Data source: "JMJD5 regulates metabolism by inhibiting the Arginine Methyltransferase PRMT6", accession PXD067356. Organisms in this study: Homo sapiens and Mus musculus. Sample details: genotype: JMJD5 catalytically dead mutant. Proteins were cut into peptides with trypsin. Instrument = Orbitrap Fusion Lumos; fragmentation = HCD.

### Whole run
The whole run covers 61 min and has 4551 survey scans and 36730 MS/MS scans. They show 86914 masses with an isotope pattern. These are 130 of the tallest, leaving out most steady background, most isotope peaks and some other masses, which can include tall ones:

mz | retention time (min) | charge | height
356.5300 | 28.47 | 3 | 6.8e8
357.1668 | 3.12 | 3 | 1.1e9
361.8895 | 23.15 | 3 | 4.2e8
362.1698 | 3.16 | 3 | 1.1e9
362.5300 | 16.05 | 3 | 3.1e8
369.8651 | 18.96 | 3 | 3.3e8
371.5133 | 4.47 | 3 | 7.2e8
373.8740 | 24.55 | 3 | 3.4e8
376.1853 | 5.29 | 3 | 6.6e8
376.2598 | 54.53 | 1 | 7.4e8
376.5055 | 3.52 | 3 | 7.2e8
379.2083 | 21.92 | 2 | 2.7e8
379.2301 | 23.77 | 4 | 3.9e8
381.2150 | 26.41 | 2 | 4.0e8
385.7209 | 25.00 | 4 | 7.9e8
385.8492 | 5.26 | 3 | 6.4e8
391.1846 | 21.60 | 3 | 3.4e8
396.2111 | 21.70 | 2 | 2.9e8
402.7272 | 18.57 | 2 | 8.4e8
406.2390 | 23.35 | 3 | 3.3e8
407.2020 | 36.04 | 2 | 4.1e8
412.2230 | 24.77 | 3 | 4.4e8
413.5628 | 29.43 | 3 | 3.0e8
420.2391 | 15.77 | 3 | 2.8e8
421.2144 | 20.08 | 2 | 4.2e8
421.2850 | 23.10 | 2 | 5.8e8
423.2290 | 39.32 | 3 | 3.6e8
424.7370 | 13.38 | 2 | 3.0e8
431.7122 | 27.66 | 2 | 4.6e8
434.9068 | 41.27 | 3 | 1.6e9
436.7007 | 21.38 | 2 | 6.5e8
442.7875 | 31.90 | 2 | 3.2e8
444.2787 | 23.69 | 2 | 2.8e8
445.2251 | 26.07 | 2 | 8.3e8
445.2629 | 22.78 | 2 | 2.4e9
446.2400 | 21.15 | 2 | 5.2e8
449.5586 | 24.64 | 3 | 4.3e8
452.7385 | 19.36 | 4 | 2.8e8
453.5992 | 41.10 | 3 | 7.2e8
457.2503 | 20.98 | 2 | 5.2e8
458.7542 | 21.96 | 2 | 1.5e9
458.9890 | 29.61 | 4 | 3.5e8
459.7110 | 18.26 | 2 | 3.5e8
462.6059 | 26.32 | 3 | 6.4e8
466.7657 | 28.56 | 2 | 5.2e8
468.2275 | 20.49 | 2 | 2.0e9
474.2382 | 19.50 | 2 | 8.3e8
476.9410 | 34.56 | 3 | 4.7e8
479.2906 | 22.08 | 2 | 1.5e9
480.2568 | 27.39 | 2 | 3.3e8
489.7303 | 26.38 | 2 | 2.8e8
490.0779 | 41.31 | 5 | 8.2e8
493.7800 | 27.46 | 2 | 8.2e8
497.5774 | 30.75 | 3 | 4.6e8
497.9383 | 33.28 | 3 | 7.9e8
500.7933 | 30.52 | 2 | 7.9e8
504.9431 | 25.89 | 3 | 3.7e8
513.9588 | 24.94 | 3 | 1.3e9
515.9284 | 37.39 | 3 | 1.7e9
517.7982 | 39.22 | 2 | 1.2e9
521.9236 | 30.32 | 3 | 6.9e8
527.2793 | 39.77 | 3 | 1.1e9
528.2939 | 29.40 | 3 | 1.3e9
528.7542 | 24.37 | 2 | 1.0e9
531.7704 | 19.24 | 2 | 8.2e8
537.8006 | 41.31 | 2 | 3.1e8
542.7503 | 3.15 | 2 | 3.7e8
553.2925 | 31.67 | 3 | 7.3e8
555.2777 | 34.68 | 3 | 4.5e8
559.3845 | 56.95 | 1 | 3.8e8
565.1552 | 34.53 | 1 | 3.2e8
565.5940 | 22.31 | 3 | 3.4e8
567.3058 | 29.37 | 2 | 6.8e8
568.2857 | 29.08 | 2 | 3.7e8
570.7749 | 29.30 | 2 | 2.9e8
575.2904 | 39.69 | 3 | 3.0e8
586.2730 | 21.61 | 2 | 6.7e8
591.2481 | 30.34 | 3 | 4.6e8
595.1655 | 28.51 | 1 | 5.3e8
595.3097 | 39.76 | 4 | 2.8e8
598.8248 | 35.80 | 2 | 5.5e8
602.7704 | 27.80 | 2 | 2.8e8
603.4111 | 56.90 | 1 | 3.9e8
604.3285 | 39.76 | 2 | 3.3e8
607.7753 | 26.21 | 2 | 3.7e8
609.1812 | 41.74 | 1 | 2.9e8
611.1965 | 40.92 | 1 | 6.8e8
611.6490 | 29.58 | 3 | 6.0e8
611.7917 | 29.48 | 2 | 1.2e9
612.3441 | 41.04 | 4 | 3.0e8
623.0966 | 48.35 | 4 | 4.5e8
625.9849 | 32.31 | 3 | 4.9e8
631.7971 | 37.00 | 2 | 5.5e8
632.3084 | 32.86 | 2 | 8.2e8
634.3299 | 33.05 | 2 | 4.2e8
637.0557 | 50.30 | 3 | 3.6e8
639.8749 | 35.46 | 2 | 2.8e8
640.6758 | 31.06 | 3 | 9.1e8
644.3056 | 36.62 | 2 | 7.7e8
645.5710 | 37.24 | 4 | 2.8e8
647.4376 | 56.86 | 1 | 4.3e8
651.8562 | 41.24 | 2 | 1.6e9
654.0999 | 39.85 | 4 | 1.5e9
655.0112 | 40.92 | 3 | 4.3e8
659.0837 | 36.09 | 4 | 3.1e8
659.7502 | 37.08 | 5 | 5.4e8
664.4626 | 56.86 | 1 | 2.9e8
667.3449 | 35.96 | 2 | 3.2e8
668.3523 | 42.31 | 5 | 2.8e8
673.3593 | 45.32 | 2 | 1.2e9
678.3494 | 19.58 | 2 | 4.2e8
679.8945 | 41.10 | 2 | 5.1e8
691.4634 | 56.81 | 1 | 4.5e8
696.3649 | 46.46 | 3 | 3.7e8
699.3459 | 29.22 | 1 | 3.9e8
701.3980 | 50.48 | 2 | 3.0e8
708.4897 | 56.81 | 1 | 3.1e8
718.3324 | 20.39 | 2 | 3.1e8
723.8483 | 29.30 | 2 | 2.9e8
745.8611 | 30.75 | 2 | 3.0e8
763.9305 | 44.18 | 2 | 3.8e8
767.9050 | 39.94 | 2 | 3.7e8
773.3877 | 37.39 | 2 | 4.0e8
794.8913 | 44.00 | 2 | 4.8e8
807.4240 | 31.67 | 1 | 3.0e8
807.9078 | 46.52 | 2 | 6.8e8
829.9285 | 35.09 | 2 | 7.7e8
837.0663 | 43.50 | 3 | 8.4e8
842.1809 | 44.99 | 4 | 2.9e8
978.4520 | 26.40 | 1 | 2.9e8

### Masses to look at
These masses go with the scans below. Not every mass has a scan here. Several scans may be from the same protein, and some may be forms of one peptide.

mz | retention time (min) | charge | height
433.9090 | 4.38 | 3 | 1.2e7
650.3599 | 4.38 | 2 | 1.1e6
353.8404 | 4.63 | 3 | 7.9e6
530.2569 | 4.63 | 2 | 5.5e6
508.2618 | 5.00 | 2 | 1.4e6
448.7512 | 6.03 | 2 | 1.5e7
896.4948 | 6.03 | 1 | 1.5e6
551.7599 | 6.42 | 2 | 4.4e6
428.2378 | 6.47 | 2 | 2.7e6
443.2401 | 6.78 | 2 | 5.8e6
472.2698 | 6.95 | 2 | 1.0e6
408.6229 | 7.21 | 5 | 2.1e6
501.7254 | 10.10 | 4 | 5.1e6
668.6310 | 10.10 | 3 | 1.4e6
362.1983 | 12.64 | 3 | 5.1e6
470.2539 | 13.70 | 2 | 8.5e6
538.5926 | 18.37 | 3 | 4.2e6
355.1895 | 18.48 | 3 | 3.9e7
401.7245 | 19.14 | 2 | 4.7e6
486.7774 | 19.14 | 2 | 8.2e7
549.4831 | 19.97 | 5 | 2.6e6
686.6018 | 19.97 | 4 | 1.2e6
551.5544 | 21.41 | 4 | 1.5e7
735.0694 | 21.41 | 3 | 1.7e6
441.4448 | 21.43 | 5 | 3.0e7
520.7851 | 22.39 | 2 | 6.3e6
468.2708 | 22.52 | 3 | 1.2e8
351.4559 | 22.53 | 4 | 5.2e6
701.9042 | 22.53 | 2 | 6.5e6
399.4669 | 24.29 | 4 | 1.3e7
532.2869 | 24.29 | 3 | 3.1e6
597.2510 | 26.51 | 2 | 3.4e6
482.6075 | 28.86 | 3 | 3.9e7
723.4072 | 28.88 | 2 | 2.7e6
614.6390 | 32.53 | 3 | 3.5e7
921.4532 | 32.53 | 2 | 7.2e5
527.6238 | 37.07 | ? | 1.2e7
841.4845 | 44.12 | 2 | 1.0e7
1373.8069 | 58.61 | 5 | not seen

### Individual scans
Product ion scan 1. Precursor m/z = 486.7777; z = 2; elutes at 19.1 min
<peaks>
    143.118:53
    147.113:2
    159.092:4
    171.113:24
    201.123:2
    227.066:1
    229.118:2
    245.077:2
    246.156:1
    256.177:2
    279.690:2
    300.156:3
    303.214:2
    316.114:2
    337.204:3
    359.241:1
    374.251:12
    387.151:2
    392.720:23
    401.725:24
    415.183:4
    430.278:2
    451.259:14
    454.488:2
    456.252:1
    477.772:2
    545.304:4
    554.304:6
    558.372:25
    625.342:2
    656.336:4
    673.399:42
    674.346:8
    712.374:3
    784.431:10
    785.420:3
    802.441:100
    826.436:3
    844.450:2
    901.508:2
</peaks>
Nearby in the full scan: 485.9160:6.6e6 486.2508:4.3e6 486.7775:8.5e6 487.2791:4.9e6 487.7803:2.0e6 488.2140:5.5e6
Labelled peaks: 147.11 y1 +K, 303.21 y2 +R, 374.25 y3 +A, 558.37 y5 +AI, 279.69 y5²⁺, 673.40 y6 +D, 337.20 y6²⁺, 802.44 y7 +E, 401.73 y7²⁺, 901.51 y8 +V, 451.26 y8²⁺, 171.11 b2 +AV, 300.16 b3 +E, 415.18 b4 +D, 826.44 b8, 784.43 y7-H2O, 785.42 y7-NH3, 392.72 y7-H2O²⁺, 143.12 a2, 477.77 precursor-H2O²⁺, 201.12 int VE-CO, 227.07 int ED-H2O, 229.12 int VE, 245.08 int ED, 316.11 int EDA
Matches: {"AVEDAIARK": "99%"}
Source protein: Zinc finger CCCH domain-containing protein 18 (ZC3H18, Q86VM9)

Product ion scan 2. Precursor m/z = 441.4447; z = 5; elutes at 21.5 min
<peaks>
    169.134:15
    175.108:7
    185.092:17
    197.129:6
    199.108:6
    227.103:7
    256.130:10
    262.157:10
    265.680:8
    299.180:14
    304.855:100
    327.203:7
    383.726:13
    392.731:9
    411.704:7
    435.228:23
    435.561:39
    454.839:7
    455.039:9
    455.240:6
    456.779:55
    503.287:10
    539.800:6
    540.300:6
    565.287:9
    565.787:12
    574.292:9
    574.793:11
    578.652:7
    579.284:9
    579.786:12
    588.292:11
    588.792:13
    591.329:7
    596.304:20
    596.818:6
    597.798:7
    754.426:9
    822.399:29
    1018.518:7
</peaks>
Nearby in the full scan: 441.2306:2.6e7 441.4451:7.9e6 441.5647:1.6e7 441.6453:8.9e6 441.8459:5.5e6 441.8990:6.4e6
Labelled peaks: 265.68 y4²⁺, 456.78 y7²⁺ +PRE, 304.86 y7³⁺, 591.33 y10²⁺ +PGD, 754.43 y13²⁺ +PTK, 503.29 y13³⁺, 578.65 y15³⁺ +PE, 185.09 b2-H2O, 256.13 b3-H2O, 175.11 a2, 169.13 int PV-CO, 197.13 int PV, 199.11 int PT, 227.10 int PE, 327.20 int PTK, 596.30 int PTKPGD
Matches: {"TTAPVPEPTKPGDPREARRK": "90%"}
Source protein: Zinc finger CCCH domain-containing protein 18 (ZC3H18, Q86VM9)

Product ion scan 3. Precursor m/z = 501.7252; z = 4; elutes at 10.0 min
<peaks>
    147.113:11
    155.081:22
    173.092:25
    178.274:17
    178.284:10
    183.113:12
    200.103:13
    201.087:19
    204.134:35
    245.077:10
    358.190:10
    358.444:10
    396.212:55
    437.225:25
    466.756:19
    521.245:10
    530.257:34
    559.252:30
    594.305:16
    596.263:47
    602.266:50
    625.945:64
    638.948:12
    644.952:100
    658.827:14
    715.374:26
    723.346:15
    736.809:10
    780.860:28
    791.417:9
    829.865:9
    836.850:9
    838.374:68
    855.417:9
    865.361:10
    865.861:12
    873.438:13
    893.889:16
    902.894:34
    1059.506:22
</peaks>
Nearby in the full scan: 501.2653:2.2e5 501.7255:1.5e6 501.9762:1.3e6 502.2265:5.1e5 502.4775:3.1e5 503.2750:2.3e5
Labelled peaks: 147.11 y1 +K, 204.13 y2 +G, 715.37 y6, 358.19 y6²⁺, 873.44 y8 +GT, 437.23 y8²⁺, 1059.51 y10 +GE, 530.26 y10²⁺, 594.31 y11²⁺ +K, 658.83 y12²⁺ +E, 723.35 y13²⁺ +E, 780.86 y14²⁺ +D, 838.37 y15²⁺ +D, 559.25 y15³⁺, 902.89 y16²⁺ +E, 602.27 y16³⁺, 625.95 y17³⁺ +A, 644.95 y18³⁺ +G, 200.10 b3 +AGA, 829.87 y15-NH3²⁺, 893.89 y16-H2O²⁺, 173.09 int AE-CO, 201.09 int AE, 245.08 int ED
Matches: {"AGAEDDEEKGEGTPREEGK": "99%"}
Source protein: Zinc finger CCCH domain-containing protein 18 (ZC3H18, Q86VM9)

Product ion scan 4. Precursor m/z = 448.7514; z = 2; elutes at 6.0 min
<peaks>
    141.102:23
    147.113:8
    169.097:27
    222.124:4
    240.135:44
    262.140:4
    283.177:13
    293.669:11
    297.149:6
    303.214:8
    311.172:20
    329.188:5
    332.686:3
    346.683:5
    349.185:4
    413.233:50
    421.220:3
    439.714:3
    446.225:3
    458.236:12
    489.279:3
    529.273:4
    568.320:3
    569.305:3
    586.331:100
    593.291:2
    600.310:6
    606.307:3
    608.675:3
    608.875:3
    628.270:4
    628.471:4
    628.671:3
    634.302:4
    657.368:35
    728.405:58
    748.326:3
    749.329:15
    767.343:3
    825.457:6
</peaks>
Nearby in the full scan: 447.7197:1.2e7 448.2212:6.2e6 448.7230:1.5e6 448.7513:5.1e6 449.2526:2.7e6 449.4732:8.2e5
Labelled peaks: 147.11 y1 +K, 303.21 y2 +R, 489.28 y4 +AD, 586.33 y5 +P, 293.67 y5²⁺, 657.37 y6 +A, 329.19 y6²⁺, 728.41 y7 +A, 825.46 y8 +P, 413.23 y8²⁺, 169.10 b2 +AP, 240.14 b3 +A, 311.17 b4 +A, 568.32 y5-H2O, 569.31 y5-NH3, 222.12 b3-H2O, 141.10 a2, 283.18 a4
Matches: {"APAAPADRK": "99%"}
Source protein: Zinc finger CCCH domain-containing protein 18 (ZC3H18, Q86VM9)

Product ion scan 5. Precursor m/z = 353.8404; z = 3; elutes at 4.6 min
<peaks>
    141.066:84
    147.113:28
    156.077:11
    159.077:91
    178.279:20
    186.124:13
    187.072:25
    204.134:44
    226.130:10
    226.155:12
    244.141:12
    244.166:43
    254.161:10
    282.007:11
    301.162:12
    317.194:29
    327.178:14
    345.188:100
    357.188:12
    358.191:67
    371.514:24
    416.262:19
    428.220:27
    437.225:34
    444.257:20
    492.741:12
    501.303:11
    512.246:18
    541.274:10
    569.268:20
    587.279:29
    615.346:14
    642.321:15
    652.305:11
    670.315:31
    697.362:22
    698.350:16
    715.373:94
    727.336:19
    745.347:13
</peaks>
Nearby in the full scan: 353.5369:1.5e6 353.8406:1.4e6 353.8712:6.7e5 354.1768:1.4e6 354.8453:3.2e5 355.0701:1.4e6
Against scan 3, the neutral mass is about 944.37 Da lighter. Shared peaks include scan 3's y1, y2, y6, y6²⁺ and y8²⁺.
Labelled peaks: 147.11 y1 +K, 204.13 y2 +G, 715.37 y6, 358.19 y6²⁺, 437.23 y8²⁺ +GT, 187.07 b2 +GE, 727.34 b7, 186.12 y2-H2O, 697.36 y6-H2O, 698.35 y6-NH3, 428.22 y8-H2O²⁺, 492.74 y9-H2O²⁺, 159.08 a2, 254.16 int PR, 512.25 int PREE, 569.27 int PREEG
Matches: {"GEGTPREEGK": "99%"}
Source protein: Zinc finger CCCH domain-containing protein 18 (ZC3H18, Q86VM9)
Likely co-fragmented peptide: RSTVNEKPK (3+), giving 244.14 b2, 244.17 y2, 345.19 b3, 444.26 b4, 501.30 y4, 615.35 y5

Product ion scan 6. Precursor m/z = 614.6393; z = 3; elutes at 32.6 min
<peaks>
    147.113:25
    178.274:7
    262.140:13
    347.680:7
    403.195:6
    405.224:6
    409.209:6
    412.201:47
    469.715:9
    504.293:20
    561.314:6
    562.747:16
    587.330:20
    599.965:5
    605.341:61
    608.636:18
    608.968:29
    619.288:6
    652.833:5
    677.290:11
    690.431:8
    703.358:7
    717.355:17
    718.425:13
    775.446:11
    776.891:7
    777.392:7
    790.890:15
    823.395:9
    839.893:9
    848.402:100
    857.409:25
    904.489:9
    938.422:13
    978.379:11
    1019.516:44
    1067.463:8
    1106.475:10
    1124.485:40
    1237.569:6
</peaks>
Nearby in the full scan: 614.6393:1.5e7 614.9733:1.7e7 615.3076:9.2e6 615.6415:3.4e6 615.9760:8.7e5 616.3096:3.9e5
Labelled peaks: 147.11 y1 +K, 262.14 y2 +D, 409.21 y3 +F, 347.68 y5²⁺ +RE, 823.40 y6 +E, 412.20 y6²⁺, 938.42 y7 +D, 469.72 y7²⁺, 1067.46 y8 +E, 1124.49 y9 +G, 562.75 y9²⁺, 1237.57 y10 +I, 619.29 y10²⁺, 405.22 b3 +RFT, 504.29 b4 +V, 605.34 b5 +T, 718.43 b6 +I, 775.45 b7 +G, 904.49 b8 +E, 1019.52 b9 +D, 652.83 b11²⁺ +ER, 717.36 b12²⁺ +E, 790.89 b13²⁺ +F, 848.40 b14²⁺ +D, 403.20 y6-H2O²⁺, 1106.48 y9-H2O, 587.33 b5-H2O, 839.89 b14-NH3²⁺, 690.43 a6, 608.64 precursor-H2O³⁺, 608.97 precursor-NH3³⁺
Matches: {"RFTVTIGEDEREFDK": "99%"}
Source protein: Zinc finger CCCH domain-containing protein 18 (ZC3H18, Q86VM9)

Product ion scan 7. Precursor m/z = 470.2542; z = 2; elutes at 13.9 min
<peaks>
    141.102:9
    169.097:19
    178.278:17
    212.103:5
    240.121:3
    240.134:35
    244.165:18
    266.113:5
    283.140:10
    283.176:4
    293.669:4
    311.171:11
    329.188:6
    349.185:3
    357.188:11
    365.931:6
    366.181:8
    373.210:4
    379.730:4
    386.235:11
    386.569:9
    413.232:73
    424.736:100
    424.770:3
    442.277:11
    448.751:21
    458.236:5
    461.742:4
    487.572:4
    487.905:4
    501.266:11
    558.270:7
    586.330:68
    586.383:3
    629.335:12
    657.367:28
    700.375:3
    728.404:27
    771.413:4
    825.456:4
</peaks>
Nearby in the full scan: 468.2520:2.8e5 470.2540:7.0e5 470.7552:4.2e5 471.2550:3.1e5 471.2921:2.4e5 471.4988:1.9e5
Compared with scan 4, the neutral mass is about 43.01 Da heavier. Recurring here: scan 4's y5, y5²⁺, y6, y6²⁺, y7, y8 and y8²⁺. Shifted by that mass: that scan's b2 to 212.10, b3 to 283.14.
Labelled peaks: 586.33 y5, 293.67 y5²⁺, 657.37 y6 +A, 329.19 y6²⁺, 728.40 y7 +A, 825.46 y8 +P, 413.23 y8²⁺, 212.10 b2 +(+43.01)-AP, 283.14 b3 +A, 461.74 precursor-NH3²⁺, 240.13 int PAA, 311.17 int AAPA
Matches: {"(+43.01)-APAAPADRK": "85%"}
Source protein: Zinc finger CCCH domain-containing protein 18 (ZC3H18, Q86VM9)

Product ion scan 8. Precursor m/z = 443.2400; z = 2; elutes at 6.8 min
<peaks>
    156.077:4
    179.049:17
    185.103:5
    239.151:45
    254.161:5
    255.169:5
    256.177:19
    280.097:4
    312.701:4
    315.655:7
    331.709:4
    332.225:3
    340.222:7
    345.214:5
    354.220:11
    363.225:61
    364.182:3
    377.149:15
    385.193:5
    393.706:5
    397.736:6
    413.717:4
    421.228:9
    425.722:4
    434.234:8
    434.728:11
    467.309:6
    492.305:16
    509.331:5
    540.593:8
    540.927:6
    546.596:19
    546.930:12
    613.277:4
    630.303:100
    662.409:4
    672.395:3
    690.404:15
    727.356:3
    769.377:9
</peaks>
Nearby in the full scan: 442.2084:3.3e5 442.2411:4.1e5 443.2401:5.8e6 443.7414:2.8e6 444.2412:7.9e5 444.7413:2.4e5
Labelled peaks: 179.05 y1 +C(+57.02), 280.10 y2 +T, 377.15 y3 +P, 630.30 y5 +PR, 315.66 y5²⁺, 393.71 y6²⁺ +R, 256.18 b2 +VR, 509.33 b4 +PR, 255.17 b4²⁺, 354.22 b6²⁺ +PT, 613.28 y5-NH3, 769.38 y6-NH3, 385.19 y6-NH3²⁺, 239.15 b2-NH3, 492.31 b4-NH3, 690.40 b6-NH3, 345.21 b6-H2O²⁺, 434.23 precursor-H2O²⁺, 434.73 precursor-NH3²⁺, 254.16 int RP
Matches: {"VRPRPTC(+57.02)": "98%"}
Source protein: Zinc finger CCCH domain-containing protein 18 (ZC3H18, Q86VM9)

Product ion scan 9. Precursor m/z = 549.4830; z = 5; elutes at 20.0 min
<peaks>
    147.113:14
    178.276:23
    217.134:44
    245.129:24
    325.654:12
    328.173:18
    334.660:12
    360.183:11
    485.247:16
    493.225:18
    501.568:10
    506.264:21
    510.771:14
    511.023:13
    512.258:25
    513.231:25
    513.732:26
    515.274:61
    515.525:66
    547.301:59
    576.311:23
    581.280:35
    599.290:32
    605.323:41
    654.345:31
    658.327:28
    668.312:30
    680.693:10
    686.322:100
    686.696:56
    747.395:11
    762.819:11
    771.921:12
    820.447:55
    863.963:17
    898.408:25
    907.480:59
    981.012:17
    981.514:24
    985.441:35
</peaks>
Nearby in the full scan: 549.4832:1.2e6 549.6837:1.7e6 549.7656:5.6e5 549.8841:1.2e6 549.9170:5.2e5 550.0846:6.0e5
Labelled peaks: 147.11 y1 +K, 771.92 y14²⁺, 820.45 y15²⁺ +P, 547.30 y15³⁺, 863.96 y16²⁺ +S, 576.31 y16³⁺, 907.48 y17²⁺ +S, 605.32 y17³⁺, 981.01 y18²⁺ +F, 654.35 y18³⁺, 686.70 y19³⁺ +P, 328.17 b3 +RNG, 512.26 b5 +PS, 599.29 b6 +S, 686.32 b7 +S, 581.28 b6-H2O, 668.31 b7-H2O, 334.66 b7-H2O²⁺, 658.33 a7, 217.13 int PF-CO, 245.13 int PF, 981.51 y18²⁺ iso1
Matches: {"RNGPSSSPFSSPASSRSQTPERPAKK": "90%"}
Source protein: Nuclear envelope pore membrane protein POM 121 (POM121, Q96HA1) (or a close relative)

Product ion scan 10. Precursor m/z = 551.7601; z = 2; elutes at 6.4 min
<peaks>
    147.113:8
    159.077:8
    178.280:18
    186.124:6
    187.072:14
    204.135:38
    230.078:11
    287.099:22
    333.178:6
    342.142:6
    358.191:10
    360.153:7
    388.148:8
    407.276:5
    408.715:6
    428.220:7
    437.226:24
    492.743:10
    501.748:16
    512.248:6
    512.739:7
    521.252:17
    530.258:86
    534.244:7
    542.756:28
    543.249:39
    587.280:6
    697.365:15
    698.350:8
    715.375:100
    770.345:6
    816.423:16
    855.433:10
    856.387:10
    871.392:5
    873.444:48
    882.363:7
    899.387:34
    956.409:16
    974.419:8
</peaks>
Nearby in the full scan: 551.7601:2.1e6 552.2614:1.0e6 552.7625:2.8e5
Compared with scan 5, this peptide measures about 43.01 Da heavier. Recurring here: that scan's y1, y2, y6, y6²⁺ and y8²⁺. Shifted by that mass: scan 5's b2 to 230.08, b7 to 770.35.
Labelled peaks: 147.11 y1 +K, 204.14 y2 +G, 333.18 y3 +E, 715.38 y6 +PRE, 358.19 y6²⁺, 816.42 y7 +T, 408.72 y7²⁺, 873.44 y8 +G, 437.23 y8²⁺, 501.75 y9²⁺ +E, 230.08 b2 +(+43.01)-GE, 287.10 b3 +G, 388.15 b4 +T, 770.35 b7 +PRE, 899.39 b8 +E, 956.41 b9 +G, 186.12 y2-H2O, 697.37 y6-H2O, 698.35 y6-NH3, 855.43 y8-H2O, 428.22 y8-H2O²⁺, 492.74 y9-H2O²⁺, 882.36 b8-NH3, 360.15 a4, 871.39 a8, 542.76 precursor-H2O²⁺, 543.25 precursor-NH3²⁺, 159.08 int GT, 187.07 int EG, 512.25 int PREE
Matches: {"(+43.01)-GEGTPREEGK": "90%"}
Source protein: Zinc finger CCCH domain-containing protein 18 (ZC3H18, Q86VM9)

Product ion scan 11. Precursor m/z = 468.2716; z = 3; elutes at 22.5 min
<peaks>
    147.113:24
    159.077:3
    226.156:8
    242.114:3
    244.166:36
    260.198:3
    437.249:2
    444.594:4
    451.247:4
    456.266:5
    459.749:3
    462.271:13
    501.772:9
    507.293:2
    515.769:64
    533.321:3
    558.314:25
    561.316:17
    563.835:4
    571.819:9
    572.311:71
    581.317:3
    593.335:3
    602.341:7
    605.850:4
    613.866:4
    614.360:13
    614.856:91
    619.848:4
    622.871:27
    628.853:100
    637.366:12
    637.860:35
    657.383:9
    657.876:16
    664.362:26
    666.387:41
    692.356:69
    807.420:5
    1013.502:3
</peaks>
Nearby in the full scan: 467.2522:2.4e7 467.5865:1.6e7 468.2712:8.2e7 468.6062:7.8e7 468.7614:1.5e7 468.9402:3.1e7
Labelled peaks: 147.11 y1 +K, 260.20 y2 +L, 622.87 y10²⁺, 666.39 y11²⁺ +S, 444.59 y11³⁺, 159.08 b2 +AS, 451.25 b8²⁺, 515.77 b9²⁺ +E, 572.31 b10²⁺ +L, 628.85 b11²⁺ +L, 507.29 y8-NH3²⁺, 563.84 y9-NH3²⁺, 613.87 y10-H2O²⁺, 614.36 y10-NH3²⁺, 657.38 y11-H2O²⁺, 657.88 y11-NH3²⁺, 242.11 b3-H2O, 1013.50 b9-NH3, 619.85 b11-H2O²⁺, 462.27 precursor-H2O³⁺
Matches: {"ASTLSRREELLK": "99%"}
Source protein: Zinc finger CCCH domain-containing protein 18 (ZC3H18, Q86VM9)

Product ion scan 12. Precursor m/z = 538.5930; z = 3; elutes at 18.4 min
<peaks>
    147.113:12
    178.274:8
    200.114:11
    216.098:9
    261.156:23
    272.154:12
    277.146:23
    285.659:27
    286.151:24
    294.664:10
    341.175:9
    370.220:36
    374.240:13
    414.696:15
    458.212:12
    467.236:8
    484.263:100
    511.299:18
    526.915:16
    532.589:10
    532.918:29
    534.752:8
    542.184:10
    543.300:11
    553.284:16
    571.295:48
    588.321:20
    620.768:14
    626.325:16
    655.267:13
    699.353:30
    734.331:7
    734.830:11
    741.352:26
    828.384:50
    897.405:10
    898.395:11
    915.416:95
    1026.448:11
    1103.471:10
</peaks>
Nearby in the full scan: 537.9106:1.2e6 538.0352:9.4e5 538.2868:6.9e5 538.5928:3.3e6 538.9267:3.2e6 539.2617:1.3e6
Labelled peaks: 147.11 y1 +K, 261.16 y2 +N, 374.24 y3 +L, 511.30 y4 +H, 626.33 y5 +D, 741.35 y6 +D, 828.38 y7 +S, 414.70 y7²⁺, 915.42 y8 +S, 458.21 y8²⁺, 200.11 b1 +(+43.01)-R, 370.22 b3 +GL, 484.26 b4 +N, 571.30 b5 +S, 286.15 b5²⁺, 699.35 b6 +Q, 1103.47 b10, 620.77 b11²⁺ +H, 734.33 b13²⁺ +LN, 897.41 y8-H2O, 898.40 y8-NH3, 1026.45 y9-NH3, 467.24 b4-NH3, 553.28 b5-H2O, 277.15 b5-H2O²⁺, 341.18 b6-H2O²⁺, 543.30 a5, 532.59 precursor-H2O³⁺, 532.92 precursor-NH3³⁺, 216.10 int SQ, 734.83 b13²⁺ iso1
Matches: {"(+43.01)-RGLNSQSSDDHLNK": "90%"}
Source protein: Nuclear envelope pore membrane protein POM 121 (POM121, Q96HA1) (or a close relative)

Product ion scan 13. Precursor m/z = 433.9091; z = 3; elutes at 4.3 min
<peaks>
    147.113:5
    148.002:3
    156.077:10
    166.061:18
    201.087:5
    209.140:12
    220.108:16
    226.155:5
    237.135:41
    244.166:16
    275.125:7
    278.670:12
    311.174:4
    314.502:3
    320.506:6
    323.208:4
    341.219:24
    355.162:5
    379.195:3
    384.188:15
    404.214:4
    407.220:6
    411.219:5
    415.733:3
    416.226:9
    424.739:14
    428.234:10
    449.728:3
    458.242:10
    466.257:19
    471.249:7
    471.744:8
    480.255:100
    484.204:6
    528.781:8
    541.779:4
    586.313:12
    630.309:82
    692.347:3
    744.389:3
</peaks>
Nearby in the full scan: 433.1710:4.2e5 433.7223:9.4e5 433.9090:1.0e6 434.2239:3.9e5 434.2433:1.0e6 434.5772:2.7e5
Labelled peaks: 147.11 y1 +K, 244.17 y2 +P, 341.22 y3 +P, 744.39 y7, 278.67 b4²⁺, 416.23 b7²⁺ +SST, 480.26 b8²⁺ +Q, 528.78 b9²⁺ +P, 226.16 y2-H2O, 323.21 y3-H2O, 407.22 b7-H2O²⁺, 471.25 b8-H2O²⁺, 471.74 b8-NH3²⁺, 428.23 precursor-NH3³⁺
Matches: {"RKRDSSTQPPK": "99%"}
Source protein: Zinc finger CCCH domain-containing protein 18 (ZC3H18, Q86VM9)

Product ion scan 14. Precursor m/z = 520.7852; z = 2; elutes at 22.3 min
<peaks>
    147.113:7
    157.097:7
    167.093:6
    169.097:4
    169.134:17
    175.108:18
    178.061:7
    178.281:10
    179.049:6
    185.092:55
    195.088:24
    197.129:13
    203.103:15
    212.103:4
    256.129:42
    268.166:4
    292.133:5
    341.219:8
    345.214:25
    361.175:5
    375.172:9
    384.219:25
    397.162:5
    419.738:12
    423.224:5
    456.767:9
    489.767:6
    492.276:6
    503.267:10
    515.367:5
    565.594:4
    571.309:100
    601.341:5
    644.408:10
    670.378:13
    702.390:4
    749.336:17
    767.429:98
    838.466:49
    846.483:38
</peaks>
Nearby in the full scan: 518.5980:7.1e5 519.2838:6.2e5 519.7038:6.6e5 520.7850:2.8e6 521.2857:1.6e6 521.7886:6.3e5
Labelled peaks: 147.11 y1 +K, 345.21 y3 +PT, 571.31 y5 +PE, 670.38 y6 +V, 767.43 y7 +P, 384.22 y7²⁺, 838.47 y8 +A, 419.74 y8²⁺, 203.10 b2 +TT, 185.09 b2-H2O, 256.13 b3-H2O, 175.11 a2, 169.10 int AP, 169.13 int PV-CO, 197.13 int PV, 268.17 int APV, 423.22 int PVPE
Matches: {"TTAPVPEPTK": "99%"}
Source protein: Zinc finger CCCH domain-containing protein 18 (ZC3H18, Q86VM9)

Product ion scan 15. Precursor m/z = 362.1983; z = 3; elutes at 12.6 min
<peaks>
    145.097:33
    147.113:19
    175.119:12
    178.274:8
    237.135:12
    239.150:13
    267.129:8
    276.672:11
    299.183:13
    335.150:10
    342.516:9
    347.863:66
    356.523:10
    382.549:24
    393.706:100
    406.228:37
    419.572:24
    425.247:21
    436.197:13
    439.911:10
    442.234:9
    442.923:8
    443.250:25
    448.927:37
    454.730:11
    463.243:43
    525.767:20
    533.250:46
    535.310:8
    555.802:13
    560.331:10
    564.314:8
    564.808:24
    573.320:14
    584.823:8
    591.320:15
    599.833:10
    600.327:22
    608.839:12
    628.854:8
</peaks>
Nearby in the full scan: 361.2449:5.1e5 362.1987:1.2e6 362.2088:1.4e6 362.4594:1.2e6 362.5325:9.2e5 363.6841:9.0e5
Labelled peaks: 175.12 y1 +R, 335.15 y2 +C(+57.02), 436.20 y3 +T, 533.25 y4 +P, 267.13 y4²⁺, 393.71 y6²⁺ +PR, 299.18 b2 +(+43.01)-VR, 276.67 b4²⁺ +PR, 463.24 y7-NH3²⁺, 535.31 b4-NH3, 356.52 precursor-NH3³⁺
Matches: {"(+43.01)-VRPRPTC(+57.02)R": "80%"}
Source protein: Zinc finger CCCH domain-containing protein 18 (ZC3H18, Q86VM9), if the peptide is right

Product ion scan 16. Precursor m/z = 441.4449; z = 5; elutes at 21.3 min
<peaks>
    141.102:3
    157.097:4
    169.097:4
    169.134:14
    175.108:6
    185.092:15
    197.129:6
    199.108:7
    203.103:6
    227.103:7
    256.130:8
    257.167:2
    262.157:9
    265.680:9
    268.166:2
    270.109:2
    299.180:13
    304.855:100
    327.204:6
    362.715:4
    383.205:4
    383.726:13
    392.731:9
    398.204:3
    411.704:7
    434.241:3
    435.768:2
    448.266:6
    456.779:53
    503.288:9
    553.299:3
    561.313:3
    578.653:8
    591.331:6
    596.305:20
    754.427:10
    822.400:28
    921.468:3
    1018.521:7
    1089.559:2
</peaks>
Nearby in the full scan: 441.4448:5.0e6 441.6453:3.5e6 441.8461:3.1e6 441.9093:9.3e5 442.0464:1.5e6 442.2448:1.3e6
The same precursor as scan 2 and at about the same time. The peaks in common include scan 2's y4²⁺, y7²⁺, y7³⁺, y10²⁺, y13²⁺, y13³⁺ and y15³⁺.
Labelled peaks: 265.68 y4²⁺, 456.78 y7²⁺ +PRE, 304.86 y7³⁺, 591.33 y10²⁺ +PGD, 754.43 y13²⁺ +PTK, 503.29 y13³⁺, 578.65 y15³⁺ +PE, 203.10 b2 +TT, 257.17 y4-NH3²⁺, 448.27 y7-NH3²⁺, 185.09 b2-H2O, 256.13 b3-H2O, 175.11 a2, 141.10 int AP-CO, 169.10 int AP, 169.13 int PV-CO, 197.13 int PV, 199.11 int PT, 227.10 int PE, 268.17 int APV, 270.11 int PGD, 327.20 int PTK, 383.21 int PRE, 398.20 int KPGD, 553.30 int PEPTK, 596.31 int PTKPGD
Matches: {"TTAPVPEPTKPGDPREARRK": "90%"}
Source protein: Zinc finger CCCH domain-containing protein 18 (ZC3H18, Q86VM9)

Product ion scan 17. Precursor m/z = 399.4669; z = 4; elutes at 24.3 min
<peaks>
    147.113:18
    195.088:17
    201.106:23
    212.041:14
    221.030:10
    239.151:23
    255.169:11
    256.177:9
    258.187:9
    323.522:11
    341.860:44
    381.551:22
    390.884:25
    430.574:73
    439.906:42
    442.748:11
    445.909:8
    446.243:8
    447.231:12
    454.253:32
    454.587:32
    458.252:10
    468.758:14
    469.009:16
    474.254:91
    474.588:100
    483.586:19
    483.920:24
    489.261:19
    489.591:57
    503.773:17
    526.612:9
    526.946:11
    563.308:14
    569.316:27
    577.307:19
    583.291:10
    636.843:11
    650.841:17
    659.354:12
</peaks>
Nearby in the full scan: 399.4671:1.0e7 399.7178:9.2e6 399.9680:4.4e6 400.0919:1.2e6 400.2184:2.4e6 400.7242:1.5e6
Labelled peaks: 147.11 y1 +K, 447.23 y10³⁺, 256.18 b2 +VR, 255.17 b4²⁺ +PR, 341.86 b8³⁺, 390.88 b9³⁺ +F, 659.35 b10²⁺ +F, 439.91 b10³⁺, 483.59 b11³⁺ +M, 239.15 b2-NH3, 503.77 b8-NH3²⁺, 577.31 b9-NH3²⁺, 650.84 b10-NH3²⁺, 483.92 b11³⁺ iso1
Matches: {"VRPRPTC(+57.02)RFFMK": "99%"}
Source protein: Zinc finger CCCH domain-containing protein 18 (ZC3H18, Q86VM9)

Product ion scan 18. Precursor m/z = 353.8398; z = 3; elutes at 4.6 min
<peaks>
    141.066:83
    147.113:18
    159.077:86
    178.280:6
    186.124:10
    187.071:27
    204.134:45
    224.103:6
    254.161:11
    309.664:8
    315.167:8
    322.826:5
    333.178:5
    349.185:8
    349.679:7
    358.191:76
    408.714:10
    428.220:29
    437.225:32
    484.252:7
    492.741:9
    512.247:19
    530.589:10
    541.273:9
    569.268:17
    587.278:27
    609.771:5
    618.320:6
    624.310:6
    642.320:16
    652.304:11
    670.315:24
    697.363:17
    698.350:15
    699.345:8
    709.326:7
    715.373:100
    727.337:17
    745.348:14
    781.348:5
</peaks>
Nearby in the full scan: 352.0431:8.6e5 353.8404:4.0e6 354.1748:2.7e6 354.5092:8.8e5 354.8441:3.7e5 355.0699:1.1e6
The same precursor as scan 5 and at about the same time. Recurring here: scan 5's b2, b7, y1, y2, y6, y6²⁺ and y8²⁺.
Labelled peaks: 147.11 y1 +K, 204.13 y2 +G, 333.18 y3 +E, 618.32 y5 +RE, 309.66 y5²⁺, 715.37 y6 +P, 358.19 y6²⁺, 408.71 y7²⁺ +T, 437.23 y8²⁺ +G, 187.07 b2 +GE, 727.34 b7, 186.12 y2-H2O, 315.17 y3-H2O, 697.36 y6-H2O, 698.35 y6-NH3, 349.19 y6-H2O²⁺, 349.68 y6-NH3²⁺, 428.22 y8-H2O²⁺, 492.74 y9-H2O²⁺, 709.33 b7-H2O, 159.08 a2, 699.35 a7, 254.16 int PR, 484.25 int TPRE, 512.25 int PREE, 569.27 int PREEG
Matches: {"GEGTPREEGK": "99%"}
Source protein: Zinc finger CCCH domain-containing protein 18 (ZC3H18, Q86VM9)

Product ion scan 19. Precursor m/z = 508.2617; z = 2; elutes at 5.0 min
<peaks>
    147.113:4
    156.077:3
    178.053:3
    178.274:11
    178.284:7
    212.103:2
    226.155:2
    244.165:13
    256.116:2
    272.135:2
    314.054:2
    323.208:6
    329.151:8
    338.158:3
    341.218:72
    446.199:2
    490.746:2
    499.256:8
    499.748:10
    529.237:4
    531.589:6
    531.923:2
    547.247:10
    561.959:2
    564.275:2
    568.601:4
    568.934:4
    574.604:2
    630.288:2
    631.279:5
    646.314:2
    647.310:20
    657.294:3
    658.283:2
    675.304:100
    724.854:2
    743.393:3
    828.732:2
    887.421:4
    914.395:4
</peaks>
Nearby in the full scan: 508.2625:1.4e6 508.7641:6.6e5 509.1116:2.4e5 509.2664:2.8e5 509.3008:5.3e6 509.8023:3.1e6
Compared with scan 13, the neutral mass is about 284.20 Da lighter. Shared peaks include scan 13's y1, y2 and y3. Moved by the same mass, divided by the ion's charge: scan 13's b8²⁺ to 338.16 (b6²⁺ here).
Labelled peaks: 147.11 y1 +K, 244.17 y2 +P, 341.22 y3 +P, 272.14 b2 +RD, 446.20 b4 +SS, 547.25 b5 +T, 675.30 b6 +Q, 338.16 b6²⁺, 226.16 y2-H2O, 323.21 y3-H2O, 529.24 b5-H2O, 657.29 b6-H2O, 658.28 b6-NH3, 329.15 b6-H2O²⁺, 647.31 a6, 499.26 precursor-H2O²⁺, 499.75 precursor-NH3²⁺
Matches: {"RDSSTQPPK": "99%"}
Source protein: Zinc finger CCCH domain-containing protein 18 (ZC3H18, Q86VM9)

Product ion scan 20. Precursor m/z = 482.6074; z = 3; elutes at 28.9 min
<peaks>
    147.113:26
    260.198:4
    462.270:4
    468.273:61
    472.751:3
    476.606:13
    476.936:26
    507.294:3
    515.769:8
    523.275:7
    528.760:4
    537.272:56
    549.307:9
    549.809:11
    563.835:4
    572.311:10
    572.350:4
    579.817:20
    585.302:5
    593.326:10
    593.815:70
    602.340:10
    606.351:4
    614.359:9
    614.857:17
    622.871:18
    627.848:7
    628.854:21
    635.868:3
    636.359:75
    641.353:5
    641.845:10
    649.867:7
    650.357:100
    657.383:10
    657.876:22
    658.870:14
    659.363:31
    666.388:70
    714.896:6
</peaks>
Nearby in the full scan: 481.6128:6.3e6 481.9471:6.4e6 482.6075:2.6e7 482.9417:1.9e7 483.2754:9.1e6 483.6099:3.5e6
Relative to scan 11, the neutral mass is about 43.01 Da heavier. The peaks in common include that scan's y1, y2, y10²⁺ and y11²⁺. Shifted by that mass, divided by the ion's charge: that scan's b8²⁺ to 472.75, b9²⁺ to 537.27, b10²⁺ to 593.82, b11²⁺ to 650.36.
Labelled peaks: 147.11 y1 +K, 260.20 y2 +L, 572.35 y9²⁺, 622.87 y10²⁺ +T, 666.39 y11²⁺ +S, 472.75 b8²⁺, 537.27 b9²⁺ +E, 593.82 b10²⁺ +L, 650.36 b11²⁺ +L, 507.29 y8-NH3²⁺, 563.84 y9-NH3²⁺, 614.36 y10-NH3²⁺, 657.38 y11-H2O²⁺, 657.88 y11-NH3²⁺, 528.76 b9-NH3²⁺, 585.30 b10-NH3²⁺, 641.35 b11-H2O²⁺, 641.85 b11-NH3²⁺, 476.61 precursor-H2O³⁺, 476.94 precursor-NH3³⁺
Matches: {"(+43.01)-ASTLSRREELLK": "85%"}
Source protein: Zinc finger CCCH domain-containing protein 18 (ZC3H18, Q86VM9)

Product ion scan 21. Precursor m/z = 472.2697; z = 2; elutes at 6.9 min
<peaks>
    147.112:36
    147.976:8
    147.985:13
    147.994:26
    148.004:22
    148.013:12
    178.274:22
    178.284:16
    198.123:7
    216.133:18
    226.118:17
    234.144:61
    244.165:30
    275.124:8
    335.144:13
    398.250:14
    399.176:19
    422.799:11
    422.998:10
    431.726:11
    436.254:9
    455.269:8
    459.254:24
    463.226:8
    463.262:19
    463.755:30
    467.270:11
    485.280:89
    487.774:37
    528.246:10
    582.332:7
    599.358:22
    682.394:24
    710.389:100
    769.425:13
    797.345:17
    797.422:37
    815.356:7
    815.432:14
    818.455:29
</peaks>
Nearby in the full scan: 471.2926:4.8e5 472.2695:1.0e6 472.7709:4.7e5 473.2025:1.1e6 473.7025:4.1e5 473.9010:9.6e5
Labelled peaks: 147.11 y1 +K, 234.14 y2 +S, 459.25 y4 +PQ, 398.25 b3 +RQL, 485.28 b4 +S, 582.33 b5 +P, 710.39 b6 +Q, 797.42 b7 +S, 216.13 y2-H2O, 467.27 b4-H2O, 682.39 a6, 769.43 a7, 463.26 precursor-H2O²⁺, 463.76 precursor-NH3²⁺, 198.12 int PQ-CO, 226.12 int PQ
Matches: {"RQLSPQSK": "99%"}
Source protein: Zinc finger CCCH domain-containing protein 18 (ZC3H18, Q86VM9)

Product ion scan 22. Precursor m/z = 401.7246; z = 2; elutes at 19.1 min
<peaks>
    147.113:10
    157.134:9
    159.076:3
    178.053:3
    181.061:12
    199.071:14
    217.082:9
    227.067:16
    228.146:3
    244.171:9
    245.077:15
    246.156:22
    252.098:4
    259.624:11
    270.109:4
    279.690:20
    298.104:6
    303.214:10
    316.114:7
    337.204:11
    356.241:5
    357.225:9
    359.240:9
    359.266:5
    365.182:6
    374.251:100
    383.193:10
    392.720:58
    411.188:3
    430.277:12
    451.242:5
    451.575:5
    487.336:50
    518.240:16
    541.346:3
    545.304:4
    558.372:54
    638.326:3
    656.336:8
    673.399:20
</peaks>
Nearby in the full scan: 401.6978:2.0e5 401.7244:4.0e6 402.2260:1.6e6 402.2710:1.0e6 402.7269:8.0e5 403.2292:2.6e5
Relative to scan 1, the neutral mass is about 170.11 Da lighter. The two peak together, so the shorter may have broken off the longer in the ion source. Shared peaks include that scan's y1, y2, y3, y5, y5²⁺, y6 and y6²⁺. Moved by the same mass: scan 1's b4 to 245.08 (b2 here), b8 to 656.34 (b6 here).
Labelled peaks: 147.11 y1 +K, 303.21 y2 +R, 374.25 y3 +A, 487.34 y4 +I, 244.17 y4²⁺, 558.37 y5 +A, 279.69 y5²⁺, 673.40 y6 +D, 337.20 y6²⁺, 245.08 b2 +ED, 316.11 b3 +A, 656.34 b6 +IAR, 356.24 y3-H2O, 357.23 y3-NH3, 541.35 y5-NH3, 227.07 b2-H2O, 298.10 b3-H2O, 411.19 b4-H2O, 638.33 b6-H2O, 217.08 a2, 392.72 precursor-H2O²⁺, 228.15 int AR
Matches: {"EDAIARK": "99%"}
Source protein: Zinc finger CCCH domain-containing protein 18 (ZC3H18, Q86VM9)

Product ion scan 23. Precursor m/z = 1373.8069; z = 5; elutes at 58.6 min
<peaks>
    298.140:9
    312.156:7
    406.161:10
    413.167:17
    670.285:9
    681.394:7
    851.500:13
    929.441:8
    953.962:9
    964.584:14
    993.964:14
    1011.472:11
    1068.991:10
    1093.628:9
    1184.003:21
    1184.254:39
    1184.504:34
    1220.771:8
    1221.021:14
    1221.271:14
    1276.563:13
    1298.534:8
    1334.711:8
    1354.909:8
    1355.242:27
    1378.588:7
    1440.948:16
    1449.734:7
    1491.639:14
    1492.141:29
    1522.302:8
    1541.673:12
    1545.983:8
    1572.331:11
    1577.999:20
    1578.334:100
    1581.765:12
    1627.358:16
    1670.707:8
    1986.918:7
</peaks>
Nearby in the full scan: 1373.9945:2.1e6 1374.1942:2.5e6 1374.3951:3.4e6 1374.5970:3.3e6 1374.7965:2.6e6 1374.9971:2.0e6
Labelled peaks: no ion series assigned
Matches: unidentified

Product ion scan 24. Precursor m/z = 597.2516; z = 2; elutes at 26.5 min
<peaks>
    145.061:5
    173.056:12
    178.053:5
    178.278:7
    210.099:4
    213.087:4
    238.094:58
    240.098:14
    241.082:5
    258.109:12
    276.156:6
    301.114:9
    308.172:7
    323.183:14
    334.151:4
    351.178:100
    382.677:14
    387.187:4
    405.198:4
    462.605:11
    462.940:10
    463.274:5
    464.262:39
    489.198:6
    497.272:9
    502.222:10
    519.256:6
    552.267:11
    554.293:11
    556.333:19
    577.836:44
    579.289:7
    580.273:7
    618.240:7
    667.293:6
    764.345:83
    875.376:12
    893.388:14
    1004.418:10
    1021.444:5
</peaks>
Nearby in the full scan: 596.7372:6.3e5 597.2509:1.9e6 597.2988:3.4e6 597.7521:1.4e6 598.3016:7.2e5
Labelled peaks: 276.16 y2 +EK, 405.20 y3 +E, 552.27 y4 +F, 667.29 y5 +D, 334.15 y5²⁺, 764.35 y6 +P, 382.68 y6²⁺, 893.39 y7 +E, 1021.44 y8 +Q, 173.06 b1 +(+43.01)-E, 301.11 b2 +Q, 387.19 y3-H2O, 875.38 y7-H2O, 1004.42 y8-NH3, 502.22 y8-H2O²⁺, 145.06 a1, 489.20 int EPDF, 618.24 int PDFEE
Matches: {"(+43.01)-EQEPDFEEK": "90%"}
Source protein: Zinc finger CCCH domain-containing protein 18 (ZC3H18, Q86VM9)

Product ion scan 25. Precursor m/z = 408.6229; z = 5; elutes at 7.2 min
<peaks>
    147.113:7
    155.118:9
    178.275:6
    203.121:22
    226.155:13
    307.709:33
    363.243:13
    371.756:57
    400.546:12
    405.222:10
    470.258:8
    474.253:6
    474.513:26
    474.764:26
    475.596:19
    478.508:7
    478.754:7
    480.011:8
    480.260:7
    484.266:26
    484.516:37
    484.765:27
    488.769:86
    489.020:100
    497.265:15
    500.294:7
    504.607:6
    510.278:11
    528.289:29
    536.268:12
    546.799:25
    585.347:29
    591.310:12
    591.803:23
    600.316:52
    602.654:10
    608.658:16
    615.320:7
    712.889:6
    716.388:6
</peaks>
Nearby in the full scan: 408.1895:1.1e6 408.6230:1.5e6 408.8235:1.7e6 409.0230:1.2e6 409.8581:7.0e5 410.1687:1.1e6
Labelled peaks: 147.11 y1 +K, 600.32 y10²⁺, 400.55 y10³⁺, 712.89 y12²⁺ +PK, 475.60 y12³⁺, 504.61 y13³⁺ +S, 528.29 b6, 615.32 b7 +S, 602.65 b17³⁺, 478.75 y8-NH3²⁺, 591.31 y10-H2O²⁺, 591.80 y10-NH3²⁺, 510.28 b6-H2O, 500.29 a6, 405.22 precursor-NH3⁵⁺
Matches: {"SGGRLGSPKPERQRGQNSK": "90%"}
Source protein: Zinc finger CCCH domain-containing protein 18 (ZC3H18, Q86VM9)

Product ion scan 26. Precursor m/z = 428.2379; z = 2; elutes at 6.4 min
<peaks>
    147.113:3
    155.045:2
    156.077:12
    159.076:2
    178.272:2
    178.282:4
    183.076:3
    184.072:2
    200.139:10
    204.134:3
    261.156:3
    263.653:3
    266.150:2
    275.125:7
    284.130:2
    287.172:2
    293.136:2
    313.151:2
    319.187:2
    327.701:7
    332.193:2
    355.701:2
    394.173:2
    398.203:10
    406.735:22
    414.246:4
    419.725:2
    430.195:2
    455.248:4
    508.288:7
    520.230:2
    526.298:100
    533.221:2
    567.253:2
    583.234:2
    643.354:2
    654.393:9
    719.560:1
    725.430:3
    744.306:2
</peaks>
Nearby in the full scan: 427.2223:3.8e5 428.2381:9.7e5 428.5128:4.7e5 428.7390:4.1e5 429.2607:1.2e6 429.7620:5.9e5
Labelled peaks: 147.11 y1 +K, 204.13 y2 +G, 261.16 y3 +G, 332.19 y4 +A, 526.30 y6 +PP, 263.65 y6²⁺, 654.39 y7 +K, 327.70 y7²⁺, 725.43 y8 +A, 319.19 y7-NH3²⁺, 184.07 b2-H2O, 313.15 b3-NH3, 419.73 precursor-NH3²⁺, 200.14 int AK, 266.15 int PPA
Matches: {"(+43.01)-SAKPPAGGK": "85%"}
Source protein: Zinc finger CCCH domain-containing protein 18 (ZC3H18, Q86VM9)

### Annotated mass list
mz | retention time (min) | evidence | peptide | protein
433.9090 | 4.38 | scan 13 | RKRDSSTQPPK | ZC3H18
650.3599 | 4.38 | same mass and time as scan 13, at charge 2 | RKRDSSTQPPK | ZC3H18
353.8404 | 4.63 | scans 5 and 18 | GEGTPREEGK | ZC3H18
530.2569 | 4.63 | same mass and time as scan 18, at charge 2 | GEGTPREEGK | ZC3H18
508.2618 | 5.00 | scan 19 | RDSSTQPPK | ZC3H18
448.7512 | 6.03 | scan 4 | APAAPADRK | ZC3H18
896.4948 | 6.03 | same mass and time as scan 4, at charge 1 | APAAPADRK | ZC3H18
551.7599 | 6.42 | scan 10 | (+43.01)-GEGTPREEGK | ZC3H18
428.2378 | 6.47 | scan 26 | (+43.01)-SAKPPAGGK | ZC3H18
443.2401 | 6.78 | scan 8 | VRPRPTC(+57.02) | ZC3H18
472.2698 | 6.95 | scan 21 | RQLSPQSK | ZC3H18
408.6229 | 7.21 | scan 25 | SGGRLGSPKPERQRGQNSK | ZC3H18
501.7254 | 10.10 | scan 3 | AGAEDDEEKGEGTPREEGK | ZC3H18
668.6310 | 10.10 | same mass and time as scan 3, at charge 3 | AGAEDDEEKGEGTPREEGK | ZC3H18
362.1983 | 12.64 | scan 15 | (+43.01)-VRPRPTC(+57.02)R (uncertain) | ZC3H18, if the peptide is right
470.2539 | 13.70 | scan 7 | (+43.01)-APAAPADRK | ZC3H18
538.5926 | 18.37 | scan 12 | (+43.01)-RGLNSQSSDDHLNK | POM121 (or a close relative)
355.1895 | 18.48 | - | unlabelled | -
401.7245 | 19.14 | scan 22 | EDAIARK | ZC3H18
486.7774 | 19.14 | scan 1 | AVEDAIARK | ZC3H18
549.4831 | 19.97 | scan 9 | RNGPSSSPFSSPASSRSQTPERPAKK | POM121 (or a close relative)
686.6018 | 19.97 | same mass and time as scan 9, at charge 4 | RNGPSSSPFSSPASSRSQTPERPAKK | POM121 (or a close relative)
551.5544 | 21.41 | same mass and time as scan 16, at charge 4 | TTAPVPEPTKPGDPREARRK | ZC3H18
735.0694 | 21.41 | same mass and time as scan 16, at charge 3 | TTAPVPEPTKPGDPREARRK | ZC3H18
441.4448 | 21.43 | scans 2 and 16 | TTAPVPEPTKPGDPREARRK | ZC3H18
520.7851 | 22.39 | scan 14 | TTAPVPEPTK | ZC3H18
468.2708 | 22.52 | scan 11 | ASTLSRREELLK | ZC3H18
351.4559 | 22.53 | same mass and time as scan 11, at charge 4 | ASTLSRREELLK | ZC3H18
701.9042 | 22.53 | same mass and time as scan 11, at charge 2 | ASTLSRREELLK | ZC3H18
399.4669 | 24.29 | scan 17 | VRPRPTC(+57.02)RFFMK | ZC3H18
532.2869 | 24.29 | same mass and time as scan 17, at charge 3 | VRPRPTC(+57.02)RFFMK | ZC3H18
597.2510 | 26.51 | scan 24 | (+43.01)-EQEPDFEEK | ZC3H18
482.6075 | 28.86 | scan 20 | (+43.01)-ASTLSRREELLK | ZC3H18
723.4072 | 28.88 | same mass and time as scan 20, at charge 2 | (+43.01)-ASTLSRREELLK | ZC3H18
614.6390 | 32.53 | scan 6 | RFTVTIGEDEREFDK | ZC3H18
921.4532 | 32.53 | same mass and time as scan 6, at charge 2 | RFTVTIGEDEREFDK | ZC3H18
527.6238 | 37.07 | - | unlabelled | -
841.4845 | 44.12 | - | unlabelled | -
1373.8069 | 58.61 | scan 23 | unlabelled | -

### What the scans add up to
- Scans 1, 2, 3, 4, 5, 6, 7, 8, 10, 11, 13, 14, 16, 17, 18, 19, 20, 21, 22, 24, 25 and 26: 17 peptides of Zinc finger CCCH domain-containing protein 18 (ZC3H18, Q86VM9). These scans cover residues 150-168, 218-229, 320-343, 652-671, 770-789, 862-897, 922-933 and 937-945 of its 953 residues. Scan 15 may belong here too.
- Scans 9 and 12: 2 peptides of Nuclear envelope pore membrane protein POM 121 (POM121, Q96HA1). These scans cover residues 374-387 and 429-454 of its 1249 residues. Each could also come from a close relative.